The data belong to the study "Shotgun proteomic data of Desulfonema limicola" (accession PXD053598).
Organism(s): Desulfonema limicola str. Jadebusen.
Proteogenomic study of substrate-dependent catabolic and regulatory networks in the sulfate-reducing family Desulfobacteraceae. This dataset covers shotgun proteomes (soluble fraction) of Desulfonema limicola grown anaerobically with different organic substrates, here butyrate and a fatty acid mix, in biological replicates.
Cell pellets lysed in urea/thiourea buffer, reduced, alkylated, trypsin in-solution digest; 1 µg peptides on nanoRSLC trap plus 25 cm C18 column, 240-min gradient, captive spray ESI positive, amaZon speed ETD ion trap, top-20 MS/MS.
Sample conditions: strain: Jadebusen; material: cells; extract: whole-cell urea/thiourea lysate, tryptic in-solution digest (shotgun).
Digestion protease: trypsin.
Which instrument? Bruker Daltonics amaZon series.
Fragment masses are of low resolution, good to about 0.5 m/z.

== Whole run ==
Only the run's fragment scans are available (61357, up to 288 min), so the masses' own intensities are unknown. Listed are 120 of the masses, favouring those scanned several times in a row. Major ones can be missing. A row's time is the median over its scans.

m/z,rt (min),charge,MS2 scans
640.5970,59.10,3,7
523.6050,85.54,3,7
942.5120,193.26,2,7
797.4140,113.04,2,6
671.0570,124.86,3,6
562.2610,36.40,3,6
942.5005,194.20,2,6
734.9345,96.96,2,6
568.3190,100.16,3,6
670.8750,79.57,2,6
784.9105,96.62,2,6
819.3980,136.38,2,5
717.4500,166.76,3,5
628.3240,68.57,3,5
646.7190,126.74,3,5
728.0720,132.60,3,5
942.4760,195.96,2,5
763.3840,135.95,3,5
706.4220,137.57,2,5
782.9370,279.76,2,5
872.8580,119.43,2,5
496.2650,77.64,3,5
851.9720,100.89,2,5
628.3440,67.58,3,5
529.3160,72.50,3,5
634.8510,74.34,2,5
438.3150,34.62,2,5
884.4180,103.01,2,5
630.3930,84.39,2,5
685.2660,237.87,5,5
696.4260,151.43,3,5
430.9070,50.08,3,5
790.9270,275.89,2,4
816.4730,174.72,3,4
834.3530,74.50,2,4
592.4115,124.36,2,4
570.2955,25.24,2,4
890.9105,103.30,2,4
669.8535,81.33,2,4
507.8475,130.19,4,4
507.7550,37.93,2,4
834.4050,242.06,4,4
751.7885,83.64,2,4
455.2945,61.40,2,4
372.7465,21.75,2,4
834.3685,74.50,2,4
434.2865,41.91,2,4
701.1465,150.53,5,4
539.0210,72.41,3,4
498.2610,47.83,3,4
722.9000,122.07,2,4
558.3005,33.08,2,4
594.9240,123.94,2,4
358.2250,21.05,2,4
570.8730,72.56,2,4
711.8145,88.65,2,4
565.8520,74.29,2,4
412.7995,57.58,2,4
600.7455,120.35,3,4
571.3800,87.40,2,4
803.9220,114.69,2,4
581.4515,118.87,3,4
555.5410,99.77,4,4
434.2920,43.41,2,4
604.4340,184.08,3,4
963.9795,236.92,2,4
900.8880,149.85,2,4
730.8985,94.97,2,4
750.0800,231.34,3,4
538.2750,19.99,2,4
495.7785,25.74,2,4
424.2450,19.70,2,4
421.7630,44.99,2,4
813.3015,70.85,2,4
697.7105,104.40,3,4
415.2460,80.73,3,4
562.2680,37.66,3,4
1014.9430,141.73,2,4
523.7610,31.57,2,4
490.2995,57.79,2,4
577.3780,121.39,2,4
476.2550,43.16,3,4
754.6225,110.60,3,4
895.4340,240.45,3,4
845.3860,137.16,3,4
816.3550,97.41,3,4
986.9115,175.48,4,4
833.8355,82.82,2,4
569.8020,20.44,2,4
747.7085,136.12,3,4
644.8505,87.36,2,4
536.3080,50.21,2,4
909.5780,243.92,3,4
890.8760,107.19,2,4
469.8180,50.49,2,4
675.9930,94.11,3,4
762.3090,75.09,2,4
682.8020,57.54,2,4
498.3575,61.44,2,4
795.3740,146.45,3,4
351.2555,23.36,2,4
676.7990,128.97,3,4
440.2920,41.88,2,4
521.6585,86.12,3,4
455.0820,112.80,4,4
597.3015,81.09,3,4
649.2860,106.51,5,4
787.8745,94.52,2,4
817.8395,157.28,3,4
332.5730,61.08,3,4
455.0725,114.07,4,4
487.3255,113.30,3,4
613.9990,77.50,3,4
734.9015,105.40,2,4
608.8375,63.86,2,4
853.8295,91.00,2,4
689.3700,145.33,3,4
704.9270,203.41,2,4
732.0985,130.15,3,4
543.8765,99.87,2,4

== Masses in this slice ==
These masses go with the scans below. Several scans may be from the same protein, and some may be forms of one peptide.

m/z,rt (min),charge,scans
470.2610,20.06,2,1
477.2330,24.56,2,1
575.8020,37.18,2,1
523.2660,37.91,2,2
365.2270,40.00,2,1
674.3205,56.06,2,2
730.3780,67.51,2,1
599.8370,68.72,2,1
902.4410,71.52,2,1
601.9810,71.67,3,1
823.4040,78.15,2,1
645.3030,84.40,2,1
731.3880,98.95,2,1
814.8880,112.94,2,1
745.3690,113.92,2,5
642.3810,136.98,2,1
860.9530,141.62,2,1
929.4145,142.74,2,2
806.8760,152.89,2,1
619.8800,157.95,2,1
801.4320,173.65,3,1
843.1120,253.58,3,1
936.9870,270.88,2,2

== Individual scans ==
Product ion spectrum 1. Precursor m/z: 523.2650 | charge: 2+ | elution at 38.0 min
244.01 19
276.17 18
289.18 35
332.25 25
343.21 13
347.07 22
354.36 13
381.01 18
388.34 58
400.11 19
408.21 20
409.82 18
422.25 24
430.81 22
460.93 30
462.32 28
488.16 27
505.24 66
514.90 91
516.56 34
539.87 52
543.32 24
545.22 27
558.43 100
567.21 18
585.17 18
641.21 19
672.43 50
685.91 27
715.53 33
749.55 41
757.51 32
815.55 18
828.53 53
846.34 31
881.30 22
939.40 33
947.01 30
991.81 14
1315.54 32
Suggested sequence: DDEQGIVAAK
Confidence: 99%
From: Leucine-binding domain-containing protein (dnl_52680, A0A975BCE6)
Assignments:
- y3, 289.18
- a3, 332.25
- y4, 388.34
- y8(2+), 408.21
- b4, 488.16
- b5, 545.22
- y6, 558.43
- b6-NH3, 641.21
- b7, 757.51
- y8, 815.55
- b8, 828.53
- b9-H2O, 881.30

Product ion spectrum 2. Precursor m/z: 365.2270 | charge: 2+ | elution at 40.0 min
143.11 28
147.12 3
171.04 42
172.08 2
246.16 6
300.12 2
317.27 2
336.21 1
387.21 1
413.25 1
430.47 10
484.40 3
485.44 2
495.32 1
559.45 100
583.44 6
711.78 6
Suggested sequence: AVEIAVK
Confidence: 70%
Other candidates: AVELAVK (15%); other (15%)
I/L variants: identical fragment masses.
From: Chaperonin GroEL (groL, A0A975BD65)
Assignments for the leading candidate:
- a2, 143.11
- y1, 147.12
- b2, 171.04
- y2, 246.16
- b3, 300.12
- y3, 317.27
- y4, 430.47
- b5, 484.40
- y5, 559.45
- b6, 583.44

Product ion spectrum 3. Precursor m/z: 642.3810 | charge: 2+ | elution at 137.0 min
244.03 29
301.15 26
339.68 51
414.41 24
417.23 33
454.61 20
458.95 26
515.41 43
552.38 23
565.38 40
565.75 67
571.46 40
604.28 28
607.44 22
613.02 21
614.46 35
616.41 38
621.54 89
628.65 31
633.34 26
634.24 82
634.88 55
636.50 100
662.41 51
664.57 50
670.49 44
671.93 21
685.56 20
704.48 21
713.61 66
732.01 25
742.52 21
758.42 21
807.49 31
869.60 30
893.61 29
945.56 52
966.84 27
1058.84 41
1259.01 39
Suggested sequence: TLADAVVVTLGPK
Confidence: 99%
From: Chaperonin GroEL (groL, A0A975BD65)
Assignments:
- y3, 301.15
- y4, 414.41
- y5, 515.41
- b6, 571.46
- y6, 614.46
- precursor-H2O(2+), 633.34
- b7, 670.49
- y7, 713.61

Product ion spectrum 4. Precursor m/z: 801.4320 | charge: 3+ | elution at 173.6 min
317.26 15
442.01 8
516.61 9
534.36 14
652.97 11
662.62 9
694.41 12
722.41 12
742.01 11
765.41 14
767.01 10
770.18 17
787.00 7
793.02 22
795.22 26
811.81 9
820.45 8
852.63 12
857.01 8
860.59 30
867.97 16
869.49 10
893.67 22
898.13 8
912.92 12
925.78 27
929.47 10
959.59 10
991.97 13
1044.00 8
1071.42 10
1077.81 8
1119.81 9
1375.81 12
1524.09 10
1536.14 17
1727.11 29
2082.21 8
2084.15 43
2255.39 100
Suggested sequence: KAMLEDIAILTGGQVVSEDIGIK isolated at M+2
Confidence: 75%
Other candidates: KAMLEDIAILTGGQ(deam)VVSEDIGIK isolated at M+1 (10%); other (15%)
Deamidation and a 13C precursor both add about 1 Da.
From: Chaperonin GroEL (groL, A0A975BD65)
Assignments for the leading candidate:
- y3, 317.26
- y15(2+), 765.41
- precursor-H2O(3+), 795.22
- b16-H2O(2+), 811.81
- b16(2+), 820.45
- y17(2+), 857.01
- y8, 860.59
- y9, 959.59
- b21(2+), 1071.42
- b17, 1727.11
- b20, 2084.15
- y22-NH3, 2255.39

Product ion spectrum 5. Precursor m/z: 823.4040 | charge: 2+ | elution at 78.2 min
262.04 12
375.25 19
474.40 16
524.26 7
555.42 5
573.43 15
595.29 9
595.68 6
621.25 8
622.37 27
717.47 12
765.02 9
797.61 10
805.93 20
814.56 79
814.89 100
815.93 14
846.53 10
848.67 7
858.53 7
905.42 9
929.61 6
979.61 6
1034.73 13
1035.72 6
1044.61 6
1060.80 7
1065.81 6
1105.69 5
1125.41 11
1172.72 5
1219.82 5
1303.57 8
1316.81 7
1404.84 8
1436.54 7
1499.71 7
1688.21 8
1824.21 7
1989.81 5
Suggested sequence: QIANNAGMEGSVVIDK
Confidence: 99%
From: Chaperonin GroEL (groL, A0A975BD65)
Assignments:
- y2, 262.04
- y3, 375.25
- y4, 474.40
- b5-NH3, 524.26
- y5-H2O, 555.42
- y5, 573.43
- b6-NH3, 595.29
- y7, 717.47
- precursor-H2O(2+), 814.89
- y8, 846.53
- b9, 929.61
- y10, 1034.73
- y10 iso1, 1035.72
- y11, 1105.69
- b12, 1172.72
- y12, 1219.82
- y13-NH3, 1316.81
- y14, 1404.84
- b15, 1499.71

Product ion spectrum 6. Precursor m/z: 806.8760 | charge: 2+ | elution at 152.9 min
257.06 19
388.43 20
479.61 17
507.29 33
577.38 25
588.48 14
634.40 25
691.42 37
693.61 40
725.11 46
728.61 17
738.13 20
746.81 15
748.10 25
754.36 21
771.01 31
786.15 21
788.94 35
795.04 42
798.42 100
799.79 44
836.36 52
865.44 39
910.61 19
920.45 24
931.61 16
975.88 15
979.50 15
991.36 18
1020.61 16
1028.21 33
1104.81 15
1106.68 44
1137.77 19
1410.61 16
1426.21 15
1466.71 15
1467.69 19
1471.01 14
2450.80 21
Suggested sequence: LYMVDADGNFVLQQ
Confidence: 99%
From: Leucine-binding domain-containing protein (dnl_52680, A0A975BCE6)
Assignments:
- y2-H2O, 257.06
- y3, 388.43
- b4, 507.29
- y5, 634.40
- b6, 693.61
- b8, 865.44
- y8, 920.45
- b9, 979.50
- y9, 991.36
- y10, 1106.68
- b13, 1466.71

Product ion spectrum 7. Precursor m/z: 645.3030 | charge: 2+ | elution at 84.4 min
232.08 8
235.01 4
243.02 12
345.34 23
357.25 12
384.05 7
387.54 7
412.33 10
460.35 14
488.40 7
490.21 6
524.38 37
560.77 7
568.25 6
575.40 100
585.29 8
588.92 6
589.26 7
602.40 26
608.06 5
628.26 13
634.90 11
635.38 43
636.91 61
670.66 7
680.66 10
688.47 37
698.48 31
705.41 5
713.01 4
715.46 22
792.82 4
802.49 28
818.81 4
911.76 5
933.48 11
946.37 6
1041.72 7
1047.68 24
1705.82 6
Suggested sequence: LENMNLN(deam)DLGR
Confidence: 99%
From: Chaperonin GroEL (groL, A0A975BD65)
Assignments:
- y2, 232.08
- y3, 345.34
- b3, 357.25
- y4, 460.35
- b4, 488.40
- y9(2+), 524.38
- y5, 575.40
- b5-NH3, 585.29
- y10(2+), 588.92
- b5, 602.40
- y6, 688.47
- b6-NH3, 698.48
- b6, 715.46
- y7, 802.49
- y8, 933.48
- y9, 1047.68

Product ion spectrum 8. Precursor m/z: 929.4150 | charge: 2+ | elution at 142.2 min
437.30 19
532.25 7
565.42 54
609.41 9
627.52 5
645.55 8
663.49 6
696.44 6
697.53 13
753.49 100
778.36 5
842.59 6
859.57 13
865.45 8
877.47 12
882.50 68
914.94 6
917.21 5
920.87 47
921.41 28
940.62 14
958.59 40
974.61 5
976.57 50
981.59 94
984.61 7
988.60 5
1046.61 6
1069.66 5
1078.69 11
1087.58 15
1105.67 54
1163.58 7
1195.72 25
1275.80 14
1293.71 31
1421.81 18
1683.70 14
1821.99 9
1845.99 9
Suggested sequence: SMETTLDVVEGMQFDR
Confidence: 99%
From: Chaperonin GroEL (groL, A0A975BD65)
Assignments:
- y3, 437.30
- b5-H2O, 532.25
- y4, 565.42
- b6-H2O, 645.55
- b6, 663.49
- y5, 696.44
- y6, 753.49
- b7, 778.36
- b8-H2O, 859.57
- y7-NH3, 865.45
- b8, 877.47
- y7, 882.50
- precursor-H2O(2+), 920.87
- precursor-NH3(2+), 921.41
- b9-H2O, 958.59
- b9, 976.57
- y8, 981.59
- b10-H2O, 1087.58
- b10, 1105.67
- y10, 1195.72
- b12-H2O, 1275.80
- b12, 1293.71
- b13, 1421.81
- b15, 1683.70

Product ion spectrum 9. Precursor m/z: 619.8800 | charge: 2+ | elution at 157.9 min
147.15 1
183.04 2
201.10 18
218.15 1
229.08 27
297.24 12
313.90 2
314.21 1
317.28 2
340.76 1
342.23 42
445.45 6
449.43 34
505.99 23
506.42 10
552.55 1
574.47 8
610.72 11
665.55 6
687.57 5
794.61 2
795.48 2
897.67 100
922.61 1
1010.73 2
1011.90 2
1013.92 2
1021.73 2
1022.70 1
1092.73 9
Suggested sequence: DLLPILEQVAK
Confidence: 99%
From: Chaperonin GroEL (groL, A0A975BD65)
Assignments:
- a2 or y2-NH3, 201.10
- b2, 229.08
- y3, 317.28
- b3, 342.23
- y4, 445.45
- y8(2+), 449.43
- y9(2+), 505.99
- y5, 574.47
- precursor-H2O(2+), 610.72
- b6, 665.55
- y6, 687.57
- b7, 794.61
- b7 iso1, 795.48
- y8, 897.67
- b8, 922.61
- y9, 1010.73
- y9 iso1, 1011.90
- b9, 1021.73
- b9 iso1, 1022.70
- b10, 1092.73

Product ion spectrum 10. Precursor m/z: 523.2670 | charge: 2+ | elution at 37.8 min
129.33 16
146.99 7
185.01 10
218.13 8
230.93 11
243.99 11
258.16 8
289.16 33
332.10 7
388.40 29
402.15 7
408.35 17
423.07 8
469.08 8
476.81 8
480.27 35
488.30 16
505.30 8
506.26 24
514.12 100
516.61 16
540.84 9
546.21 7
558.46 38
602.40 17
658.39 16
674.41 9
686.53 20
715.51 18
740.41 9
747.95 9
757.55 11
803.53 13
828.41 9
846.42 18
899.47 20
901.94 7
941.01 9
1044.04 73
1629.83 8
Same precursor as scan 1 and at about the same time. The peaks in common include scan 1's b4, b7, b8, y3, y4, y6 and y8(2+).
Suggested sequence: DDEQGIVAAK
Confidence: 99%
From: Leucine-binding domain-containing protein (dnl_52680, A0A975BCE6)
Assignments:
- y1-H2O, 129.33
- y2, 218.13
- y3, 289.16
- a3, 332.10
- y4, 388.40
- y8(2+), 408.35
- b4, 488.30
- precursor-H2O(2+), 514.12
- y6, 558.46
- b6, 658.39
- y7, 686.53
- b7-NH3, 740.41
- b7, 757.55
- b8, 828.41
- b9, 899.47

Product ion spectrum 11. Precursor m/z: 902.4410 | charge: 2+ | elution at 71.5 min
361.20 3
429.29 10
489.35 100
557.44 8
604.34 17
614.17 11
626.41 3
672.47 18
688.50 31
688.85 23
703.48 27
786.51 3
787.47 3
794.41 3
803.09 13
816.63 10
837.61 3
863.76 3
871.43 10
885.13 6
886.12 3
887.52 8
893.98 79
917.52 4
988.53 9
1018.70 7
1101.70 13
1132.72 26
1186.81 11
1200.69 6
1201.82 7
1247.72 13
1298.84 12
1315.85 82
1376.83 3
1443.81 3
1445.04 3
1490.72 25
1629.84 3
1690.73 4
Suggested sequence: ISIDKDNTTIVDGAGER
Confidence: 99%
From: Chaperonin GroEL (groL, A0A975BD65)
Assignments:
- y3, 361.20
- b4, 429.29
- y5, 489.35
- b5, 557.44
- y6, 604.34
- b6, 672.47
- y13(2+), 688.50
- y7, 703.48
- b7, 786.51
- y8, 816.63
- b8, 887.52
- y9, 917.52
- b9, 988.53
- y10, 1018.70
- b10, 1101.70
- y11, 1132.72
- b11, 1200.69
- y12, 1247.72
- b12-NH3, 1298.84
- b12, 1315.85
- b14, 1443.81
- y14, 1490.72
- b16, 1629.84

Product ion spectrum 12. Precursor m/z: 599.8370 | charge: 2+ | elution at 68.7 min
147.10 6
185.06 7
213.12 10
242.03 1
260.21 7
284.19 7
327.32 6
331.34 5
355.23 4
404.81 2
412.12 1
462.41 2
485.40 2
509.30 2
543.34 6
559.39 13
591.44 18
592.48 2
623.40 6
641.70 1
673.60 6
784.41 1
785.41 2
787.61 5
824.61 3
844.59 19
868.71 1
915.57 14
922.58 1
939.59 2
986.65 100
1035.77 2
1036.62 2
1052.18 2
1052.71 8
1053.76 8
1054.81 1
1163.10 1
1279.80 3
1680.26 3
Suggested sequence: LVAAGNNPMAIK
Confidence: 99%
From: Chaperonin GroEL (groL, A0A975BD65)
Assignments:
- y1, 147.10
- b2, 213.12
- y2, 260.21
- b3, 284.19
- a4, 327.32
- y3, 331.34
- b4, 355.23
- y4, 462.41
- b6-NH3, 509.30
- y11(2+), 543.34
- y5, 559.39
- b7-NH3, 623.40
- y6, 673.60
- y7, 787.61
- y8, 844.59
- y9, 915.57
- b10-NH3, 922.58
- b10, 939.59
- y10, 986.65
- b11-NH3, 1035.77
- b11, 1052.71

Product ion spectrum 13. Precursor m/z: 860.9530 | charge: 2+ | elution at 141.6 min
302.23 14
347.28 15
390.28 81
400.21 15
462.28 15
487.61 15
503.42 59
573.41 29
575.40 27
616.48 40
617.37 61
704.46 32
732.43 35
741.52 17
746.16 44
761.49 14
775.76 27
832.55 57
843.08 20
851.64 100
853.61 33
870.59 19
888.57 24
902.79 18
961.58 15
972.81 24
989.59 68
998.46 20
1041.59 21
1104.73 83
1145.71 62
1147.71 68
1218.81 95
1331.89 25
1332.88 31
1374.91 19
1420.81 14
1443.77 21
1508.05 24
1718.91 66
Suggested sequence: MVASLDDPYILINEK
Confidence: 99%
From: Chaperonin GroEL (groL, A0A975BD65)
Assignments:
- b3, 302.23
- y3, 390.28
- y4, 503.42
- y5, 616.48
- b6, 617.37
- b7, 732.43
- y13(2+), 746.16
- precursor-H2O(2+), 851.64
- y8, 989.59
- y9, 1104.73
- b11, 1218.81
- b12, 1331.89
- y11, 1332.88

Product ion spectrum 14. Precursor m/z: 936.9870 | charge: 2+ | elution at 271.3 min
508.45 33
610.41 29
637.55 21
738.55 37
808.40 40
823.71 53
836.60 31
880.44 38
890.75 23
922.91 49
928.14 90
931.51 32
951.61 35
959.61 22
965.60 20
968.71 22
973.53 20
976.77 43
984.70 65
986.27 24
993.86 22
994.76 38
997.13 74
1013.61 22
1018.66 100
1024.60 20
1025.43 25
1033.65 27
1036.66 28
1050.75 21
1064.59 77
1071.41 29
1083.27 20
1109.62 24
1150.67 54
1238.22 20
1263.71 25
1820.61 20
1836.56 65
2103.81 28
Suggested sequence: LIGGVAVINVGAATETEMK
Confidence: 98%
From: Chaperonin GroEL (groL, A0A975BD65)
Assignments:
- y4, 508.45
- b7, 610.41
- y5, 637.55
- y6, 738.55
- y8, 880.44
- precursor-H2O(2+), 928.14
- b11-NH3, 976.77
- b11, 993.86
- y10, 1036.66
- b12, 1064.59
- y11, 1150.67
- y12, 1263.71

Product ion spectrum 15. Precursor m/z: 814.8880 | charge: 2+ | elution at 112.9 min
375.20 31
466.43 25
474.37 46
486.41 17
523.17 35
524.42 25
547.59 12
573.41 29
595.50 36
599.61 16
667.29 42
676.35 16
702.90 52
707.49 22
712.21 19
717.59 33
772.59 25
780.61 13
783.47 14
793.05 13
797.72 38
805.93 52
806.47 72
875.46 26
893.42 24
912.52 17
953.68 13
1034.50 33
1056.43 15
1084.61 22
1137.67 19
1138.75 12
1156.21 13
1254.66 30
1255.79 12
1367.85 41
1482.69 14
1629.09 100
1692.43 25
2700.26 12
Relative to scan 5, the neutral mass is about 17.03 Da lighter. Recurring here: that scan's y3, y4, y5, y7 and y10. Shifted by that mass: scan 5's b9 to 912.52, b15 to 1482.69.
Suggested sequence: (pyro)-QIANNAGMEGSVVIDK
Confidence: 99%
From: Chaperonin GroEL (groL, A0A975BD65)
Assignments:
- y3, 375.20
- y4, 474.37
- b5, 524.42
- y5, 573.41
- b6, 595.50
- y13(2+), 667.29
- y14(2+), 702.90
- y7, 717.59
- b8, 783.47
- precursor-H2O(2+), 805.93
- b9, 912.52
- y10, 1034.50
- b11, 1056.43
- b12-H2O, 1137.67
- b12-H2O iso1, 1138.75
- b13, 1254.66
- b13 iso1, 1255.79
- b14, 1367.85
- b15, 1482.69

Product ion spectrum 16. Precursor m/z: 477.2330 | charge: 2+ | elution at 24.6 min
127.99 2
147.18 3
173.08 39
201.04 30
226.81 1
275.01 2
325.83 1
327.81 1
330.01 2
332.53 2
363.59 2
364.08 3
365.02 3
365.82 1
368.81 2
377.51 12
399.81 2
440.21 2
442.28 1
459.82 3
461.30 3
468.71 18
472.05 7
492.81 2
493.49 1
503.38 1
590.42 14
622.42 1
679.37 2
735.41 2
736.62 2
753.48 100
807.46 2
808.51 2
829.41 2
Suggested sequence: SIYEEGQK
Confidence: 99%
From: Chaperonin GroEL (groL, A0A975BD65)
Assignments:
- y1, 147.18
- a2, 173.08
- b2, 201.04
- b3, 364.08
- y6(2+), 377.51
- y4, 461.30
- y5, 590.42
- y6-H2O, 735.41
- y6, 753.48

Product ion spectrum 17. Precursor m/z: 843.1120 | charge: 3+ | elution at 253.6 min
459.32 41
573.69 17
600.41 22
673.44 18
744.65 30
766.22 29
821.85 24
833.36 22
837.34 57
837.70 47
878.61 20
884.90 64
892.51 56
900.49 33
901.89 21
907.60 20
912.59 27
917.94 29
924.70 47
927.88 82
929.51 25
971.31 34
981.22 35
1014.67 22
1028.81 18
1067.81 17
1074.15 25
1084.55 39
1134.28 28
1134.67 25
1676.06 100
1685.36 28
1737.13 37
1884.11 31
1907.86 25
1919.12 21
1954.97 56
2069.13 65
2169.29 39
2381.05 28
Suggested sequence: MGKPLMIIAEDVDGEALATLVVNK
Confidence: 90%
From: Chaperonin GroEL (groL, A0A975BD65)
Assignments:
- y4, 459.32
- b11(2+), 600.41
- y6, 673.44
- y7, 744.65
- precursor-H2O(3+), 837.34
- b17(2+), 892.51
- b18(2+), 927.88
- b10 or b21(2+), 1084.55
- b22(2+), 1134.28
- b20, 2069.13
- b23, 2381.05

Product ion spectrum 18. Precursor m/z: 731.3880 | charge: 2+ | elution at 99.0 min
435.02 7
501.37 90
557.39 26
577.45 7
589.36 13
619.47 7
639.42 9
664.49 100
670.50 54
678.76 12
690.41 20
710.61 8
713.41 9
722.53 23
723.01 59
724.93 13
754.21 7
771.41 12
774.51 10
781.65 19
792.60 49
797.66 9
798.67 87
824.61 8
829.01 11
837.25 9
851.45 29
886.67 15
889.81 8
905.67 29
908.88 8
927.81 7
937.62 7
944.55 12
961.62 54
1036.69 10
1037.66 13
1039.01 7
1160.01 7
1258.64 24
Suggested sequence: IAQIMIQYPQTR
Confidence: 99%
From: OmpA-like domain-containing protein (dnl_26690, A0A975GGK6)
Assignments:
- y4, 501.37
- b5, 557.39
- y10(2+), 639.42
- y5, 664.49
- b6, 670.50
- precursor-H2O(2+), 722.53
- y6-H2O, 774.51
- b7-NH3, 781.65
- y6, 792.60
- b7, 798.67
- y7, 905.67
- b8-NH3, 944.55
- b8, 961.62
- y8, 1036.69

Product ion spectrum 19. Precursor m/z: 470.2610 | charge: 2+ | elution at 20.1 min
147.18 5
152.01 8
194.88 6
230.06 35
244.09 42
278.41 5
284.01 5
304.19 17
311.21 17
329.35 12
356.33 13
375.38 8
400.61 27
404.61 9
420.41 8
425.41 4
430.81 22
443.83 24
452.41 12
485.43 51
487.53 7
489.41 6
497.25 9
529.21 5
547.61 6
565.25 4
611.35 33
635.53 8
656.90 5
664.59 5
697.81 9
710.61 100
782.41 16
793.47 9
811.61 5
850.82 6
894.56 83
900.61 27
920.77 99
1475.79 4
Suggested sequence: TQVHVVEK
Confidence: 80%
Other candidates: other (20%)
From: Lactate utilization protein LUD domain-containing (dnl_44950, A0A975BB99), if the peptide is right
Assignments:
- y1, 147.18
- b2, 230.06
- b3-H2O, 311.21
- b3, 329.35
- y3, 375.38
- b5-H2O, 547.61
- b5, 565.25
- y5, 611.35
- b6, 664.59
- y6, 710.61
- b7, 793.47

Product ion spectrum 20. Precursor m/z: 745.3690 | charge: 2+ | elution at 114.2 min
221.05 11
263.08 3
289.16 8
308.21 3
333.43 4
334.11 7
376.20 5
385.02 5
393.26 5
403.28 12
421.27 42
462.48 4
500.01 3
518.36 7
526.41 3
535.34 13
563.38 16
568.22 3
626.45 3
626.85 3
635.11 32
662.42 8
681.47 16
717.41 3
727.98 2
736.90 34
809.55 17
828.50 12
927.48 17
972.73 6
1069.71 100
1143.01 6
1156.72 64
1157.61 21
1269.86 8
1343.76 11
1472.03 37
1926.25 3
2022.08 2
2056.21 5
Suggested sequence: GYLSPYFVTDAEK
Confidence: 99%
From: Chaperonin GroEL (groL, A0A975BD65)
Assignments:
- b2, 221.05
- a4, 393.26
- b4-H2O, 403.28
- b4, 421.27
- y4, 462.48
- b5, 518.36
- y9-H2O(2+), 526.41
- y9(2+), 535.34
- y5, 563.38
- y11-H2O(2+), 626.45
- y11(2+), 635.11
- y6, 662.42
- b6, 681.47
- y7, 809.55
- b7, 828.50
- b8, 927.48
- y8, 972.73
- y9, 1069.71
- y10, 1156.72
- y10 iso1, 1157.61
- y11, 1269.86
- b12, 1343.76

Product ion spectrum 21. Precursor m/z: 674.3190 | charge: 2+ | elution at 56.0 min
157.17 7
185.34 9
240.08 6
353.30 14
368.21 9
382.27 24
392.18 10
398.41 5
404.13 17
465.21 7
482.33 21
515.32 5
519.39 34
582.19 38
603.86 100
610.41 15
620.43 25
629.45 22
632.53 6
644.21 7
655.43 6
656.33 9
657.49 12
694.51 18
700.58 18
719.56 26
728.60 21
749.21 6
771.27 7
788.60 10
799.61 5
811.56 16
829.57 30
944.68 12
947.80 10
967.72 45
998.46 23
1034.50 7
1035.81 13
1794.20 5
Suggested sequence: ALESVEVTDEQK
Confidence: 99%
From: Chaperonin GroEL (groL, A0A975BD65)
Assignments:
- a2, 157.17
- b2, 185.34
- y3, 404.13
- b5-H2O, 482.33
- y4, 519.39
- y10(2+), 582.19
- y5, 620.43
- b6, 629.45
- a7, 700.58
- y6, 719.56
- b7, 728.60
- b8-H2O, 811.56
- b8, 829.57
- b9, 944.68
- y8, 947.80
- y9, 1034.50

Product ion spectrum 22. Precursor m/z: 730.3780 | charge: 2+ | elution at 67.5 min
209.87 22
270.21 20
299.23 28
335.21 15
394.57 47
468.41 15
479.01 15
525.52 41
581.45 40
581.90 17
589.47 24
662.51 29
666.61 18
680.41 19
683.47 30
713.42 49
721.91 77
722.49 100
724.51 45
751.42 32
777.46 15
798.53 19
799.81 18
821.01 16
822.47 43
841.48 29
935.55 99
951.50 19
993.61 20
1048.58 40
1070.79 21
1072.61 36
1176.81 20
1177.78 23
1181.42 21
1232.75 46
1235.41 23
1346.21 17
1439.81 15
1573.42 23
Suggested sequence: NIALLHDNTSYAK
Confidence: 99%
From: Leucine-binding domain-containing protein (dnl_52680, A0A975BCE6)
Assignments:
- b3, 299.23
- y4, 468.41
- b5, 525.52
- y10(2+), 581.45
- b6, 662.51
- y6, 683.47
- b7, 777.46
- y7, 798.53
- y8, 935.55
- y9, 1048.58
- y11, 1232.75

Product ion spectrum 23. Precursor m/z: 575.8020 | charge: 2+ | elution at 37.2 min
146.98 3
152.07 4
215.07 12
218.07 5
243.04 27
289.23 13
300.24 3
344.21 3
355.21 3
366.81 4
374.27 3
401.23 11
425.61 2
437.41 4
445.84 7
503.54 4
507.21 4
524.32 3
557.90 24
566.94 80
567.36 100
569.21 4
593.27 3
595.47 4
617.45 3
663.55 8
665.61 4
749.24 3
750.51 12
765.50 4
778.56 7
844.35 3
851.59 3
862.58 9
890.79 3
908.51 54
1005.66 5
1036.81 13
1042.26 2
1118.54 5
Suggested sequence: LEGTSC(cam)TIAAK
Confidence: 99%
From: Large ribosomal subunit protein bL9 (rplI, A0A975GGI1)
Assignments:
- y1, 146.98
- a2, 215.07
- y2, 218.07
- b2, 243.04
- y3, 289.23
- b3, 300.24
- b4, 401.23
- y5, 503.54
- precursor-H2O(2+), 566.94
- y6, 663.55
- b7, 749.24
- y7, 750.51
- b8-H2O, 844.35
- y8, 851.59
- b8, 862.58
- y9, 908.51

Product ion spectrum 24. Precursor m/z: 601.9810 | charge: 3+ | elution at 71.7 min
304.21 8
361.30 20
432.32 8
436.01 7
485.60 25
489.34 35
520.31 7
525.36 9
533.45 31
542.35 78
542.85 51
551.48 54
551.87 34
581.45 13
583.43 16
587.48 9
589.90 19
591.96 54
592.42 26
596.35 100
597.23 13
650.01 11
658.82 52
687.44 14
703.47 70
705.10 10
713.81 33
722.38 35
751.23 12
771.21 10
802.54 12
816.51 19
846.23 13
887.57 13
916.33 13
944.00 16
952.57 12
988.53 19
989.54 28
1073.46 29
Same neutral mass as scan 11, at another charge and at about the same time. Shared peaks include that scan's b8, b9, y3, y5, y7 and y8.
Suggested sequence: ISIDKDNTTIVDGAGER
Confidence: 99%
From: Chaperonin GroEL (groL, A0A975BD65)
Assignments:
- y2, 304.21
- y3, 361.30
- y4, 432.32
- b8-NH3(2+), 436.01
- y5, 489.34
- b10-H2O(2+), 542.35
- b10(2+), 551.48
- b11-H2O(2+), 591.96
- precursor-H2O(3+), 596.35
- b12(2+), 658.82
- y7, 703.47
- b14(2+), 722.38
- b15(2+), 751.23
- y15(2+), 802.54
- y8, 816.51
- y16(2+), 846.23
- b8, 887.57
- b9, 988.53

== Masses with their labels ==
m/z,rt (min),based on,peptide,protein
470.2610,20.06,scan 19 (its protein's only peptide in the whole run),TQVHVVEK (uncertain),"Lactate utilization protein LUD domain-containing (A0A975BB99), if the peptide is right (rests on one peptide)"
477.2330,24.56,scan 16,SIYEEGQK,groL
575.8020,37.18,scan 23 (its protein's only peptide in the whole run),LEGTSC(cam)TIAAK,rplI (rests on one peptide)
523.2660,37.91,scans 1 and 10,DDEQGIVAAK,Leucine-binding domain-containing protein (A0A975BCE6)
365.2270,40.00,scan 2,AVEIAVK (I or L uncertain),groL
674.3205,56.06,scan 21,ALESVEVTDEQK,groL
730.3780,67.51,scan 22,NIALLHDNTSYAK,Leucine-binding domain-containing protein (A0A975BCE6)
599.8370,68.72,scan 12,LVAAGNNPMAIK,groL
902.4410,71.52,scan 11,ISIDKDNTTIVDGAGER,groL
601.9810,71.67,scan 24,ISIDKDNTTIVDGAGER,groL
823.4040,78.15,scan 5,QIANNAGMEGSVVIDK,groL
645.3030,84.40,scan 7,LENMNLN(deam)DLGR,groL
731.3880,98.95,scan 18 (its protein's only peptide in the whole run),IAQIMIQYPQTR,OmpA-like domain-containing protein (A0A975GGK6) (rests on one peptide)
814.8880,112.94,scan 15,(pyro)-QIANNAGMEGSVVIDK,groL
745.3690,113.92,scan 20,GYLSPYFVTDAEK,groL
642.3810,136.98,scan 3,TLADAVVVTLGPK,groL
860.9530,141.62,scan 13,MVASLDDPYILINEK,groL
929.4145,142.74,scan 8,SMETTLDVVEGMQFDR,groL
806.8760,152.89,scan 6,LYMVDADGNFVLQQ,Leucine-binding domain-containing protein (A0A975BCE6)
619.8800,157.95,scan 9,DLLPILEQVAK,groL
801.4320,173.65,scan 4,KAMLEDIAILTGGQVVSEDIGIK isolated at M+2 (uncertain),groL
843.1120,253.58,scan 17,MGKPLMIIAEDVDGEALATLVVNK,groL
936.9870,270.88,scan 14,LIGGVAVINVGAATETEMK,groL

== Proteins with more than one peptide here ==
- Scans 1, 6, 10 and 22: 3 peptides of Leucine-binding domain-containing protein (dnl_52680, A0A975BCE6). These scans cover residues 143-152, 161-173 and 360-373 of its 373 residues.
- Scans 2, 3, 4, 5, 7, 8, 9, 11, 12, 13, 14, 15, 16, 17, 20, 21 and 24: 15 peptides of Chaperonin GroEL (groL, A0A975BD65). These scans cover residues 21-33, 97-116, 122-128, 181-224, 231-265, 285-318, 322-338, 371-389, 424-435 and 451-466 of its 549 residues.